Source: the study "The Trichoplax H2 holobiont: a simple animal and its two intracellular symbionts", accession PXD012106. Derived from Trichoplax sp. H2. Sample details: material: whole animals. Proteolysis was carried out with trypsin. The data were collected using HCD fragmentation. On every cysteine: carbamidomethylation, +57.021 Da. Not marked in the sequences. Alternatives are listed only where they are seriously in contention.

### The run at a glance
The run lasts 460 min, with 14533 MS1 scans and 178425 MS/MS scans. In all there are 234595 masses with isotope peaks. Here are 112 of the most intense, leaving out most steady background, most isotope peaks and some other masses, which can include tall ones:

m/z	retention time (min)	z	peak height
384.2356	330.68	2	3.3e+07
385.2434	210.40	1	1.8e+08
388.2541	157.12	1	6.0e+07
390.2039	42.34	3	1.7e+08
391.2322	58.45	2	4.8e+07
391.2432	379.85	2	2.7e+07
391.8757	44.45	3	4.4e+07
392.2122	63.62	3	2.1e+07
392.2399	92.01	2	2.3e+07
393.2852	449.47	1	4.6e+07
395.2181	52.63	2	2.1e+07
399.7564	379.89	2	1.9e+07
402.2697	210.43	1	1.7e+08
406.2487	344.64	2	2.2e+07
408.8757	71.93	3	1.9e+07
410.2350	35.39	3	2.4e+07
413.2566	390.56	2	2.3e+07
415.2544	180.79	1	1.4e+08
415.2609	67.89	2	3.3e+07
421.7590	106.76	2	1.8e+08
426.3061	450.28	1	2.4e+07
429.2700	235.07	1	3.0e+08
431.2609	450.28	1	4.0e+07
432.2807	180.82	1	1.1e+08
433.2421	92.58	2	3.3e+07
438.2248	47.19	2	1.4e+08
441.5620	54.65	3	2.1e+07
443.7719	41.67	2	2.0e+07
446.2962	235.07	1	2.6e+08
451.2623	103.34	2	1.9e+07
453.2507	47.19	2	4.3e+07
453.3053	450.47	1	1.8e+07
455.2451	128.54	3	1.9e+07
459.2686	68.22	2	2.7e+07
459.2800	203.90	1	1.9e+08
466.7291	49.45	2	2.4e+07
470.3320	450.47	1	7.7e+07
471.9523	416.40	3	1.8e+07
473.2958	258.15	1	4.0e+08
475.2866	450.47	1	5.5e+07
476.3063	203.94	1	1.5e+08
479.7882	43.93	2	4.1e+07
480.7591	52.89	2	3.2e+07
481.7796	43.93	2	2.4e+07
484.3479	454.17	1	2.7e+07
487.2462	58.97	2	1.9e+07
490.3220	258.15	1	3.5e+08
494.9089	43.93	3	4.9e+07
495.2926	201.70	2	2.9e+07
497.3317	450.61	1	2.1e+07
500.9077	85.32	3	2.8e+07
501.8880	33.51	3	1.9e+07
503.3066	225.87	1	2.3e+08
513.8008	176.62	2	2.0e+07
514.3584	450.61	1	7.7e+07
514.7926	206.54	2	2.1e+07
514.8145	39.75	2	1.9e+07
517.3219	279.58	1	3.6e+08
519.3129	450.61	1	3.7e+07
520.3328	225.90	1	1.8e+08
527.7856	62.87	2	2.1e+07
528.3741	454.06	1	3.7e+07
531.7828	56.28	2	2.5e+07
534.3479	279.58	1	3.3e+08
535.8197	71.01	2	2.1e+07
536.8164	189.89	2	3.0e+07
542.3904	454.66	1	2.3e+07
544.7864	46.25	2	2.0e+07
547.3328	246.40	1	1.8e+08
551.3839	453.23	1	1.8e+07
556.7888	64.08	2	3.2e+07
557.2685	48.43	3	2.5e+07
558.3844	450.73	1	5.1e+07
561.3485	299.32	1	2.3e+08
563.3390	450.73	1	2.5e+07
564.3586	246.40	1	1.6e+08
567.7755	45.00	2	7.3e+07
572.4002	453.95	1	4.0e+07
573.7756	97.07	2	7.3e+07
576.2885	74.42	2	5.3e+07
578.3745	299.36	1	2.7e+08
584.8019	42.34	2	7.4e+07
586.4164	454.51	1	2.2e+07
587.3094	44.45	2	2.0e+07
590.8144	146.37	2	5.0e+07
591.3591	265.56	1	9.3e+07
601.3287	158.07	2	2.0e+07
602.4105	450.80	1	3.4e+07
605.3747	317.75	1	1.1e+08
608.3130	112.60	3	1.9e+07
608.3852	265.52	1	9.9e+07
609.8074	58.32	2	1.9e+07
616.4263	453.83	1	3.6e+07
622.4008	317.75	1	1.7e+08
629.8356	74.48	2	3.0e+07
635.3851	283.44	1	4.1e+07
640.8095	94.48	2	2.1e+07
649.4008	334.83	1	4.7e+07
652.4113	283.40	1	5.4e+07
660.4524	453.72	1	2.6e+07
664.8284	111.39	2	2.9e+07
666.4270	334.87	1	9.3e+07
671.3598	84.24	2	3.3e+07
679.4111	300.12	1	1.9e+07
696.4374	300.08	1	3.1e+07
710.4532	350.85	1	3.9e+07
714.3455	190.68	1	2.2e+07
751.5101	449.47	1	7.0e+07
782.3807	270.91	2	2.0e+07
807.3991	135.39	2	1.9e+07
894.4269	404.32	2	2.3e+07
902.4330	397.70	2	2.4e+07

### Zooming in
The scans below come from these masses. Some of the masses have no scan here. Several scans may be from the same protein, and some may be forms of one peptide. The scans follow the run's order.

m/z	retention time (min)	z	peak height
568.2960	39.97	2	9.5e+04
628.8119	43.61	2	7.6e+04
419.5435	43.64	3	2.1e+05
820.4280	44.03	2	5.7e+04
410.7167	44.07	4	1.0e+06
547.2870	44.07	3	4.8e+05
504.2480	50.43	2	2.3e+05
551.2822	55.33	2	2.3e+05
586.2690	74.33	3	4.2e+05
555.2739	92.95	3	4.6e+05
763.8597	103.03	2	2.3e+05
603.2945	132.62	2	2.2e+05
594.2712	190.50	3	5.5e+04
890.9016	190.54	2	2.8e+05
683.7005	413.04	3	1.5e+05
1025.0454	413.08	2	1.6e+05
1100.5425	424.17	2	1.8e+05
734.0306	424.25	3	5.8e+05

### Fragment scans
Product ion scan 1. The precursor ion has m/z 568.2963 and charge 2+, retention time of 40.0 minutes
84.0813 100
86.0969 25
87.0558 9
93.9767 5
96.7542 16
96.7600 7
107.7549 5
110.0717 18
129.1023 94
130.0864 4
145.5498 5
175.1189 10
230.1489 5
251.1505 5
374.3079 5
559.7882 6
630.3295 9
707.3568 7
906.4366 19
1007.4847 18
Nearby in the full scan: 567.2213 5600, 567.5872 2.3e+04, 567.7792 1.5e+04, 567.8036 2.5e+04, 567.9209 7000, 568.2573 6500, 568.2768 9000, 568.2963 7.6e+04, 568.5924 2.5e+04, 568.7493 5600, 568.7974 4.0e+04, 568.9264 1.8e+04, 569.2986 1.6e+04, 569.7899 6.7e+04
Labelled peaks:
175.1189: y1
630.3295: y5
906.4366: y7
1007.4847: y8
230.1489: b2
84.0813: immonium K-17
87.0558: immonium N
Candidate sequences:
1) KTFENQVNR - very high, 99%
Source protein: DNA-directed RNA polymerase subunit (TRIADDRAFT_49721, B3RM26, Trichoplax adhaerens)

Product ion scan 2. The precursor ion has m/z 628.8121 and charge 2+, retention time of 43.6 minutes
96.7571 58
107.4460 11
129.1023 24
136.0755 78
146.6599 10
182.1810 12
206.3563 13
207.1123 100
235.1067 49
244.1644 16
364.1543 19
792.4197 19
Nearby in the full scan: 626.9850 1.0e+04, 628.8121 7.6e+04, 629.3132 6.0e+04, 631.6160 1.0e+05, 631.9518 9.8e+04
Labelled peaks:
244.1644: y2
792.4197: y7
235.1067: b2
364.1543: b3
129.1023: y1-18
207.1123: a2
136.0755: immonium Y
Candidate sequences:
1) YAETYEAGKPK - high, 90%
Source protein: DNA-directed RNA polymerase subunit (TRIADDRAFT_49721, B3RM26, Trichoplax adhaerens)

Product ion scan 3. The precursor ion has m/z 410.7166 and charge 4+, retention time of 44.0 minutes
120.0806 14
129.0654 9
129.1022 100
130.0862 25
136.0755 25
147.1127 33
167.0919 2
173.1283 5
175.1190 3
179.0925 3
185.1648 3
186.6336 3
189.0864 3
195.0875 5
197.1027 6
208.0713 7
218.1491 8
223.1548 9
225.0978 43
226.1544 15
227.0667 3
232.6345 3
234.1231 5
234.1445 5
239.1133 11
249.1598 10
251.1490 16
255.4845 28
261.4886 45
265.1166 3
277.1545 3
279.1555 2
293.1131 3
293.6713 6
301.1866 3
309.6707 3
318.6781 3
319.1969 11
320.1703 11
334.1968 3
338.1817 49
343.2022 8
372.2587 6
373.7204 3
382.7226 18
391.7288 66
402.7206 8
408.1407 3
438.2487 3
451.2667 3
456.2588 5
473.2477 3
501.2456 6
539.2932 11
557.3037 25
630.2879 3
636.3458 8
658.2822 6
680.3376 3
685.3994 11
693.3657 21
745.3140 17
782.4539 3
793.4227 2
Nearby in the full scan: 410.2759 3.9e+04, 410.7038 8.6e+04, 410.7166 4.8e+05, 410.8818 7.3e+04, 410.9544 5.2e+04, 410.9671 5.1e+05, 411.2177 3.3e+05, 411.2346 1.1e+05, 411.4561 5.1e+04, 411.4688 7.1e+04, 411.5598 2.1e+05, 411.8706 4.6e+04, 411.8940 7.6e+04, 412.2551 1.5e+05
Labelled peaks:
147.1127: y1
218.1491: y2
319.1969: y3
456.2588: y4
557.3037: y5
279.1555: y5^2
685.3994: y6
343.2022: y6^2
782.4539: y7
391.7288: y7^2
261.4886: y7^3
338.1817: b3
451.2667: b4
129.1022: y1-18
130.0862: y1-17
301.1866: y3-18
438.2487: y4-18
539.2932: y5-18
334.1968: y6-18^2
382.7226: y7-18^2
320.1703: b3-18
173.1283: a2
197.1027: internal SH-28
223.1548: internal HL-28
225.0978: internal SH
226.1544: internal PK
239.1133: internal TH
249.1598: internal LY-28
251.1490: internal HL
265.1166: internal YE-28
277.1545: internal LY
293.1131: internal YE
408.1407: internal YED
501.2456: internal SHLY
636.3458: internal PKTHTA
136.0755: immonium Y
Candidate sequences:
1) ISHLYEDPKTHTAK - very high, 98%
Source protein: GDP-mannose 4,6 dehydratase (TRIADDRAFT_50808, B3S7D6, Trichoplax adhaerens)

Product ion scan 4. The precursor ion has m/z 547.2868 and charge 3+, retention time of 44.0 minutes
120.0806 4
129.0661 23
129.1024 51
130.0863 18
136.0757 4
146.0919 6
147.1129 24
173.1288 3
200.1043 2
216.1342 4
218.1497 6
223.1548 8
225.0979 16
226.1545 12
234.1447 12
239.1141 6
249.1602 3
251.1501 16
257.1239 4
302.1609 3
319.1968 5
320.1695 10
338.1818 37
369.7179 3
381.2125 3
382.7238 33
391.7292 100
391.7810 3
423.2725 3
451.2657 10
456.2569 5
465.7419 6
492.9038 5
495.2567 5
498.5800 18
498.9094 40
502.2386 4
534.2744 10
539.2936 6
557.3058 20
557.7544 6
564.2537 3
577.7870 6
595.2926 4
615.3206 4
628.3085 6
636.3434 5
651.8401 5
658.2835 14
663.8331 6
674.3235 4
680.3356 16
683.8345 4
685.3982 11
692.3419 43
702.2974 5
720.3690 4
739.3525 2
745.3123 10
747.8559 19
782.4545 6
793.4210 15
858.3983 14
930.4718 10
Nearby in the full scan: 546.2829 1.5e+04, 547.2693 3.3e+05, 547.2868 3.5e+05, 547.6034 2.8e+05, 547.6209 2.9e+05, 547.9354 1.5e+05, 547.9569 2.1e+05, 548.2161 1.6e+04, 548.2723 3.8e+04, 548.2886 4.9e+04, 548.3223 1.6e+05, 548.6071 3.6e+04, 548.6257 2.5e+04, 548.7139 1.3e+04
Same neutral mass as scan 3, at another charge and at about the same time. Shared peaks include scan 3's y1, y2, y3, y4, y5, y6, y7 and y7^2.
Labelled peaks:
147.1129: y1
218.1497: y2
319.1968: y3
456.2569: y4
557.3058: y5
685.3982: y6
782.4545: y7
391.7292: y7^2
595.2926: y10^2
651.8401: y11^2
720.3690: y12^2
338.1818: b3
451.2657: b4
858.3983: b7
129.1024: y1-18
130.0863: y1-17
539.2936: y5-18
382.7238: y7-18^2
320.1695: b3-18
173.1288: a2
423.2725: a4
223.1548: internal HL-28
225.0979: internal SH
226.1545: internal PK
239.1141: internal TH
251.1501: internal HL
636.3434: internal PKTHTA
136.0757: immonium Y
Candidate sequences:
1) ISHLYEDPKTHTAK - very high, 99%
Source protein: GDP-mannose 4,6 dehydratase (TRIADDRAFT_50808, B3S7D6, Trichoplax adhaerens)
Likely interfering peptide: GAQGATSHHLGQNFSK, charge 3, m/z 547.27; its peaks: b2 129.0661, y2 234.1447, b3 257.1239, y3 381.2125, y4 495.2567, y6 680.3356, y7 793.4210, y8 930.4718

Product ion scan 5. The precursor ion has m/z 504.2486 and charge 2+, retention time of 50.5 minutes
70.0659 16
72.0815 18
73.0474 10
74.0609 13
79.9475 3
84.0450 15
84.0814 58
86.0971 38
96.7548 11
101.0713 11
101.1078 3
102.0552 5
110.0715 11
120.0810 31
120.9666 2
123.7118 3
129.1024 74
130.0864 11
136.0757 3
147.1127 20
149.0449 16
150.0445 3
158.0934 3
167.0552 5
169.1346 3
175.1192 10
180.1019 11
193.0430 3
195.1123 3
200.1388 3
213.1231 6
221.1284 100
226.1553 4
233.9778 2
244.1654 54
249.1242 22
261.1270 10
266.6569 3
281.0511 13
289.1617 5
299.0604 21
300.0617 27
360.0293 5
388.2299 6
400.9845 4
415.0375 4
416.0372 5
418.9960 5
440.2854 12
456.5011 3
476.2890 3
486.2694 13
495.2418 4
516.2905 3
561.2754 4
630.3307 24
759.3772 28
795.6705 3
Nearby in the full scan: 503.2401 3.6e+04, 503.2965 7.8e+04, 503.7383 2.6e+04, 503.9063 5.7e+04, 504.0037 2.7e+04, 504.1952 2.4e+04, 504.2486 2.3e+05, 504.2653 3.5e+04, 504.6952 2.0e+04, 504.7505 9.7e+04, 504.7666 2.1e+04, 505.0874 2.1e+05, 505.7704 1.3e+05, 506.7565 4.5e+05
Labelled peaks:
175.1192: y1
289.1617: y2
388.2299: y3
516.2905: y4
630.3307: y5
759.3772: y6
249.1242: b2
158.0934: y1-17
74.0609: a1
221.1284: a2
495.2418: precursor-18^2
72.0815: immonium V
84.0450: immonium E-18
101.0713: immonium Q
102.0552: immonium E
120.0810: immonium F
Candidate sequences:
1) TFENQVNR - very high, 99%
Source protein: DNA-directed RNA polymerase subunit (TRIADDRAFT_49721, B3RM26, Trichoplax adhaerens)

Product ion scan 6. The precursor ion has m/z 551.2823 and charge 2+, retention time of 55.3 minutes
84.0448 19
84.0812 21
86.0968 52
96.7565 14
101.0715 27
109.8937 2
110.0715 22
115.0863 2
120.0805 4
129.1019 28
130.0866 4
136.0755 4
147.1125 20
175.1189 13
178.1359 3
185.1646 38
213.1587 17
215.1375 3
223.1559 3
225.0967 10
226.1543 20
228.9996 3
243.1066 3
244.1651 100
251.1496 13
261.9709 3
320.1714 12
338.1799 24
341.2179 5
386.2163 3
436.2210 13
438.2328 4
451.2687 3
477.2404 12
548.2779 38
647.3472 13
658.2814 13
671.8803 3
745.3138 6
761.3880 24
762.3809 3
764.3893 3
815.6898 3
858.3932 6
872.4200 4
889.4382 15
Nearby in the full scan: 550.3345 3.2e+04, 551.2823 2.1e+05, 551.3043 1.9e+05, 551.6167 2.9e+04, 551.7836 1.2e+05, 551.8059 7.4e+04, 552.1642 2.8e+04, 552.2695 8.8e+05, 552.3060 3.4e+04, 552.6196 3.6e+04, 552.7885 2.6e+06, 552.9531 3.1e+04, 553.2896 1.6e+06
Against scan 3, this peptide measures about 538.29 Da lighter. Recurring here: scan 3's b3, b4 and y1. Shifted by that mass: that scan's y7 to 244.1651 (y2 here).
Labelled peaks:
147.1125: y1
244.1651: y2
764.3893: y6
338.1799: b3
451.2687: b4
858.3932: b7
129.1019: y1-18
130.0866: y1-17
226.1543: y2-18
320.1714: b3-18
84.0448: immonium E-18
84.0812: immonium K-17
86.0968: immonium L/I
110.0715: immonium H
136.0755: immonium Y
Candidate sequences:
1) ISHLYEDPK - high, 95%
Source protein: GDP-mannose 4,6 dehydratase (TRIADDRAFT_50808, B3S7D6, Trichoplax adhaerens)
Likely interfering peptide: VLQNVASQSR, charge 2, m/z 551.30; its peaks: y1 175.1189, b2 213.1587, b3 341.2179, y4 477.2404, y5 548.2779, y6 647.3472, y7 761.3880

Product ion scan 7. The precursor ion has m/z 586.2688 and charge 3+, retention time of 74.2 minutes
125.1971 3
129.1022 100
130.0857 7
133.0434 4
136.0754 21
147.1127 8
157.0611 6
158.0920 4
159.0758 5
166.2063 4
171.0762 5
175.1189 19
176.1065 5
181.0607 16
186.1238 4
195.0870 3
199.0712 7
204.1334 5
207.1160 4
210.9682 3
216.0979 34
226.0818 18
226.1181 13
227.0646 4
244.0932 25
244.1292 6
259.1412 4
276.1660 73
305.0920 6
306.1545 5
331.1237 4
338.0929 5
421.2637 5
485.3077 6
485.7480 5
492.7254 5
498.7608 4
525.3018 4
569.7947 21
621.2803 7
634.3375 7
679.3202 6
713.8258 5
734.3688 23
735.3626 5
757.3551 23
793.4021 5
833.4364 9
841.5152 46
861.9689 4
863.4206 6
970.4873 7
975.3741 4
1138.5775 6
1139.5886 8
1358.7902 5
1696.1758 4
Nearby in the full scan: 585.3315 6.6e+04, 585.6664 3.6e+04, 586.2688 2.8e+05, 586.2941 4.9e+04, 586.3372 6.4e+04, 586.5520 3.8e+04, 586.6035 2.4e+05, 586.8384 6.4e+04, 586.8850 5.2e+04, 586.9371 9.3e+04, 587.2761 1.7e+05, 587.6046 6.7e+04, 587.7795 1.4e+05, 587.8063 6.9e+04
Labelled peaks:
175.1189: y1
276.1660: y2
621.2803: y5
734.3688: y6
833.4364: y7
970.4873: y8
485.7480: y8^2
1138.5775: y10
569.7947: y10^2
757.3551: y14^2
244.0932: b2
331.1237: b3
158.0920: y1-17
259.1412: y2-17
226.0818: b2-18
227.0646: b2-17
216.0979: a2
226.1181: internal GAP
305.0920: internal SCG
306.1545: internal PAH
133.0434: immonium C(cam)
Candidate sequences:
1) NESCGAPAHVITEDTR - very high, 99%
Source protein: DNA-directed RNA polymerase subunit (TRIADDRAFT_49721, B3RM26, Trichoplax adhaerens)

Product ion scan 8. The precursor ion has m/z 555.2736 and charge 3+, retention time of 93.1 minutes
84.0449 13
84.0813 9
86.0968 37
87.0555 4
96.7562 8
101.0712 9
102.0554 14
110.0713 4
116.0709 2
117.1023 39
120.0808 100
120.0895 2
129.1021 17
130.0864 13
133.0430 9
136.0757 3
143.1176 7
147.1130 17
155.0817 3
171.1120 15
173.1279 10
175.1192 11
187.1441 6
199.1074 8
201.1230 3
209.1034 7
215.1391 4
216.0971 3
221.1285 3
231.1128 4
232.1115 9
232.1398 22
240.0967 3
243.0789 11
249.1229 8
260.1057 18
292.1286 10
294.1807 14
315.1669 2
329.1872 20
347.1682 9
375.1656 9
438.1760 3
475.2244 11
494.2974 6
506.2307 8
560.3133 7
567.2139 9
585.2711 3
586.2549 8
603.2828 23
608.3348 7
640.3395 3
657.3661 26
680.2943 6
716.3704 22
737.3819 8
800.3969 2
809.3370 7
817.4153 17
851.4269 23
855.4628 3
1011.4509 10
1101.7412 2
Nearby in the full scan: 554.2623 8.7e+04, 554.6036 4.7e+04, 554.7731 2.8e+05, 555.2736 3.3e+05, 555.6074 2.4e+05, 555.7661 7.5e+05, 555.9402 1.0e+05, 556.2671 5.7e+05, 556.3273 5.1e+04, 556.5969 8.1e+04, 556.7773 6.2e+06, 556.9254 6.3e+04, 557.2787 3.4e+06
Labelled peaks:
175.1192: y1
560.3133: y5
657.3661: y6
329.1872: y6^2
855.4628: y8
209.1034: b2
438.1760: b4
567.2139: b5
680.2943: b6
809.3370: b7
640.3395: y6-17
84.0449: immonium E-18
86.0968: immonium L/I
87.0555: immonium N
102.0554: immonium E
110.0713: immonium H
Candidate sequences:
1) AHNDELEPTPGNTLR - very high, 99%
Source protein: DNA-directed RNA polymerase subunit (TRIADDRAFT_49721, B3RM26, Trichoplax adhaerens)
Likely interfering peptide: VCNENSLFK, charge 2, m/z 555.77; its peaks: y1 147.1130, b2 260.1057, y2 294.1807, y4 494.2974, y5 608.3348, y6 737.3819, y7 851.4269, y8 1011.4509

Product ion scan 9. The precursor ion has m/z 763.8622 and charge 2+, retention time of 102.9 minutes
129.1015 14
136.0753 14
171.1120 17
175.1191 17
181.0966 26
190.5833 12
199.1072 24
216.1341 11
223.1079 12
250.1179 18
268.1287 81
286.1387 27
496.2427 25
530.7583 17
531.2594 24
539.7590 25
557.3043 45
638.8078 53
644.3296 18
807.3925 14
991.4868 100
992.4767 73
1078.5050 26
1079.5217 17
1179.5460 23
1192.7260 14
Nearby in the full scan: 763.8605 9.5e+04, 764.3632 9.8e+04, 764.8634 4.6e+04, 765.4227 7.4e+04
Labelled peaks:
175.1191: y1
557.3043: y5
644.3296: y6
807.3925: y7
991.4868: y9
496.2427: y9^2
1078.5050: y10
539.7590: y10^2
1179.5460: y11
638.8078: y12^2
530.7583: y10-18^2
223.1079: a2
171.1120: internal PT-28
181.0966: internal PT-18
199.1072: internal PT
268.1287: internal SPT-18
286.1387: internal SPT
136.0753: immonium Y
Candidate sequences:
1) YSPTSPSYSPTSPR - very high, 99%
Source protein: DNA-directed RNA polymerase subunit (TRIADDRAFT_49721, B3RM26, Trichoplax adhaerens)

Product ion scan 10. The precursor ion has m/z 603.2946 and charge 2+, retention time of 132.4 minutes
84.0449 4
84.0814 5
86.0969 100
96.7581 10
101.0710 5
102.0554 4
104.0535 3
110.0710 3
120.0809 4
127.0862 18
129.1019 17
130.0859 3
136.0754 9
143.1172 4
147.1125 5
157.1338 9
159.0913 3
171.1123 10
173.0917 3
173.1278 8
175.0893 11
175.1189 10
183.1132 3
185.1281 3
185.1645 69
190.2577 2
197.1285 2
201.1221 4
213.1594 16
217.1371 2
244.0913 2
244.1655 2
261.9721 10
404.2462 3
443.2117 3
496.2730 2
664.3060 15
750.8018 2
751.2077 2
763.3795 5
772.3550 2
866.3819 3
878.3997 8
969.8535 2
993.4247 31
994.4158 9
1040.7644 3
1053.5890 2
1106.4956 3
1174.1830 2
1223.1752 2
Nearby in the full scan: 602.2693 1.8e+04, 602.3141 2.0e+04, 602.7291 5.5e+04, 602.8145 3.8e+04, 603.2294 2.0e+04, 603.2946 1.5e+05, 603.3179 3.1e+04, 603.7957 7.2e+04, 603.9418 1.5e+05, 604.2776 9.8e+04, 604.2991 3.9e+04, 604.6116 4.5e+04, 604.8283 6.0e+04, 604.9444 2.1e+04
Labelled peaks:
175.1189: y1
664.3060: y5
763.3795: y6
878.3997: y7
993.4247: y8
1106.4956: y9
213.1594: b2
443.2117: b4
185.1645: a2
173.1278: internal LS-28
183.1132: internal LS-18
201.1221: internal LS
84.0449: immonium E-18
86.0969: immonium L/I
102.0554: immonium E
Candidate sequences:
1) VIDDVCELSR - very high, 99%
Source protein: DNA-directed RNA polymerase subunit (TRIADDRAFT_49721, B3RM26, Trichoplax adhaerens)

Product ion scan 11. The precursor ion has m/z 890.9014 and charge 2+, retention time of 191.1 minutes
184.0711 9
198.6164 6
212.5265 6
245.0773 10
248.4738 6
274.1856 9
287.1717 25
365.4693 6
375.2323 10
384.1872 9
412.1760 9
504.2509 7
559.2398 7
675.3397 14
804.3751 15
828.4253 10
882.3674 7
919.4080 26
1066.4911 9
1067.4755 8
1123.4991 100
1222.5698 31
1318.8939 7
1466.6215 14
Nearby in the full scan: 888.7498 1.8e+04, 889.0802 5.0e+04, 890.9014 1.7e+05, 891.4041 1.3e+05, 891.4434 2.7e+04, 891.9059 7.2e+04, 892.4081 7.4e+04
Labelled peaks:
274.1856: y2
375.2323: y3
675.3397: y6
804.3751: y7
919.4080: y8
1066.4911: y9
1123.4991: y10
1222.5698: y11
1466.6215: y13
559.2398: b6
184.0711: b3-18
412.1760: b5-18
245.0773: internal DE
Candidate sequences:
1) GSGLDEVGFDEANDTVR - very high, 99%
Source protein: GDP-mannose 4,6 dehydratase (TRIADDRAFT_50808, B3S7D6, Trichoplax adhaerens)

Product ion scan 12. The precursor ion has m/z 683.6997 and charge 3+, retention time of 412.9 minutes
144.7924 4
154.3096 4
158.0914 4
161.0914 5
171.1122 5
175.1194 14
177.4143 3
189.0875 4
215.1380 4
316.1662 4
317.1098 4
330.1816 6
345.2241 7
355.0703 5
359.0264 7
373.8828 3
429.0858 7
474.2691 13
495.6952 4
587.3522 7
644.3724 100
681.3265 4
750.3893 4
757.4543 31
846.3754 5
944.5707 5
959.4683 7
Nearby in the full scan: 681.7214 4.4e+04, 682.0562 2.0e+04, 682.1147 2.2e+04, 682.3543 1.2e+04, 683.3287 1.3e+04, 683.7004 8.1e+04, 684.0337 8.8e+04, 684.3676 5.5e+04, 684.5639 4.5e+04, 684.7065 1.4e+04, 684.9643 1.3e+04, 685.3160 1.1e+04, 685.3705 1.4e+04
Labelled peaks:
175.1194: y1
345.2241: y3
474.2691: y4
587.3522: y5
644.3724: y6
757.4543: y7
189.0875: b2
846.3754: b8
959.4683: b9
158.0914: y1-17
161.0914: a2
171.1122: internal LG
317.1098: internal SND
Candidate sequences:
1) STSNDIVEIFSVLGIEAVR - very high, 99%
Source protein: DNA-directed RNA polymerase subunit (TRIADDRAFT_49721, B3RM26, Trichoplax adhaerens)

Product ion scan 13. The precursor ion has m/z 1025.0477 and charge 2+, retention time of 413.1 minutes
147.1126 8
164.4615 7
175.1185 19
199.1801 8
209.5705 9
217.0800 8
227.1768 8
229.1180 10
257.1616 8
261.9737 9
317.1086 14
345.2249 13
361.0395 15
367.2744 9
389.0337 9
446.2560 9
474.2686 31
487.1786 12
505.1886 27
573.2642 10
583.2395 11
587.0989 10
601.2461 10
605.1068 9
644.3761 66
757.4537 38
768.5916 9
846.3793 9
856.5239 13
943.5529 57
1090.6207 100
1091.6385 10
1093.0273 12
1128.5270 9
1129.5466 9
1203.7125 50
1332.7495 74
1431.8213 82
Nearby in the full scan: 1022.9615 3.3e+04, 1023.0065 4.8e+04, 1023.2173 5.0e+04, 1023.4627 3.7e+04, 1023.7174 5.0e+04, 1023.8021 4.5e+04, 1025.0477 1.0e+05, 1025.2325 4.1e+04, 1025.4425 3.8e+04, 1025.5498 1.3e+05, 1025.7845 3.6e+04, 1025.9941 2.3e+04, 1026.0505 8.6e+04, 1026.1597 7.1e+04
Same neutral mass as scan 12, in a different charge state and at about the same time. Shared peaks include scan 12's b8, y1, y3, y4, y6 and y7.
Labelled peaks:
175.1185: y1
345.2249: y3
474.2686: y4
644.3761: y6
757.4537: y7
856.5239: y8
943.5529: y9
1090.6207: y10
1203.7125: y11
1332.7495: y12
1431.8213: y13
505.1886: b5
846.3793: b8
257.1616: y2-17
487.1786: b5-18
601.2461: b6-17
229.1180: internal DI
317.1086: internal SND
Candidate sequences:
1) STSNDIVEIFSVLGIEAVR - very high, 99%
Source protein: DNA-directed RNA polymerase subunit (TRIADDRAFT_49721, B3RM26, Trichoplax adhaerens)

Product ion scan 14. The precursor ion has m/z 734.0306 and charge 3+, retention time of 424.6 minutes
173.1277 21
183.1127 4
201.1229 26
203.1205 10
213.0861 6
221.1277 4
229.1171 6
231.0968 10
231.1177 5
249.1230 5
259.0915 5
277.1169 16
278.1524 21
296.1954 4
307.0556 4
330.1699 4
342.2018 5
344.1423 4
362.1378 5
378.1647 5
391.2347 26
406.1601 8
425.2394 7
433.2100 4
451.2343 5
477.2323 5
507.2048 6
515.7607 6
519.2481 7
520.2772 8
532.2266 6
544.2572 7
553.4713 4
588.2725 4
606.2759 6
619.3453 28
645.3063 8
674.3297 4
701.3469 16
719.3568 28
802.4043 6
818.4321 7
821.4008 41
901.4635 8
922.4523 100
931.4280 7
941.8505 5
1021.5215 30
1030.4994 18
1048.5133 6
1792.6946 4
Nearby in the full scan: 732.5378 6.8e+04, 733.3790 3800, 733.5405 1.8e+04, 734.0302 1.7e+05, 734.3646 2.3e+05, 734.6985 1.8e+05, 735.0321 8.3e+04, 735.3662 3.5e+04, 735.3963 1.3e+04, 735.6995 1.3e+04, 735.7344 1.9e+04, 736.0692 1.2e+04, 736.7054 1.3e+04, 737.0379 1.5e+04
Labelled peaks:
278.1524: y2
391.2347: y3
520.2772: y4
619.3453: y5
821.4008: y7
922.4523: y8
1021.5215: y9
201.1229: b2
477.2323: b4
606.2759: b5
719.3568: b6
818.4321: b7
1048.5133: b9
183.1127: b2-18
701.3469: b6-18
901.4635: b8-18
1030.4994: b9-18
173.1277: a2
213.0861: internal TE-18
221.1277: internal TF-28
229.1171: internal VE
231.0968: internal TE
249.1230: internal TF
259.0915: internal EE
277.1169: internal FE
342.2018: internal ELV
344.1423: internal DVE
362.1378: internal TEM
378.1647: internal TFE
406.1601: internal FEE
507.2048: internal TFEE
Candidate sequences:
1) VTFEELVTEMVTSDVELMK - very high, 99%
Source protein: GDP-mannose 4,6 dehydratase (TRIADDRAFT_50808, B3S7D6, Trichoplax adhaerens)

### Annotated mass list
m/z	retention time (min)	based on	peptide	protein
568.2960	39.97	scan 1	KTFENQVNR	DNA-directed RNA polymerase subunit (B3RM26)
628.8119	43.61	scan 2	YAETYEAGKPK	DNA-directed RNA polymerase subunit (B3RM26)
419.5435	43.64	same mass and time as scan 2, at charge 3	YAETYEAGKPK	DNA-directed RNA polymerase subunit (B3RM26)
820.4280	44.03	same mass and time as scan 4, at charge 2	ISHLYEDPKTHTAK	GDP-mannose 4,6 dehydratase (B3S7D6)
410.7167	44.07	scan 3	ISHLYEDPKTHTAK	GDP-mannose 4,6 dehydratase (B3S7D6)
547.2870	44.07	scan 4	ISHLYEDPKTHTAK	GDP-mannose 4,6 dehydratase (B3S7D6)
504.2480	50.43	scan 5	TFENQVNR	DNA-directed RNA polymerase subunit (B3RM26)
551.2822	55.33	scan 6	ISHLYEDPK	GDP-mannose 4,6 dehydratase (B3S7D6)
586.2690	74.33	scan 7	NESCGAPAHVITEDTR	DNA-directed RNA polymerase subunit (B3RM26)
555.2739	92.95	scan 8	AHNDELEPTPGNTLR	DNA-directed RNA polymerase subunit (B3RM26)
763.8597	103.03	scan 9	YSPTSPSYSPTSPR	DNA-directed RNA polymerase subunit (B3RM26)
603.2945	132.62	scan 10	VIDDVCELSR	DNA-directed RNA polymerase subunit (B3RM26)
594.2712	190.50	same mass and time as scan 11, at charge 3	GSGLDEVGFDEANDTVR	GDP-mannose 4,6 dehydratase (B3S7D6)
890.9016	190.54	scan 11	GSGLDEVGFDEANDTVR	GDP-mannose 4,6 dehydratase (B3S7D6)
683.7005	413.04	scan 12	STSNDIVEIFSVLGIEAVR	DNA-directed RNA polymerase subunit (B3RM26)
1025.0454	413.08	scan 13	STSNDIVEIFSVLGIEAVR	DNA-directed RNA polymerase subunit (B3RM26)
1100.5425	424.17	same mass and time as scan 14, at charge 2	VTFEELVTEMVTSDVELMK	GDP-mannose 4,6 dehydratase (B3S7D6)
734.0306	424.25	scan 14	VTFEELVTEMVTSDVELMK	GDP-mannose 4,6 dehydratase (B3S7D6)

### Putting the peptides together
- Scans 1, 2, 5, 7, 8, 9, 10, 12 and 13: 8 peptides of DNA-directed RNA polymerase subunit (TRIADDRAFT_49721, B3RM26, Trichoplax adhaerens). These scans cover residues 41-51, 281-296, 708-731, 997-1006, 1336-1354 and 1592-1605 of its 1784 residues.
- Scans 3, 4, 6, 11 and 14: 4 peptides of GDP-mannose 4,6 dehydratase (TRIADDRAFT_50808, B3S7D6, Trichoplax adhaerens). These scans cover residues 52-65, 287-303 and 336-354 of its 359 residues.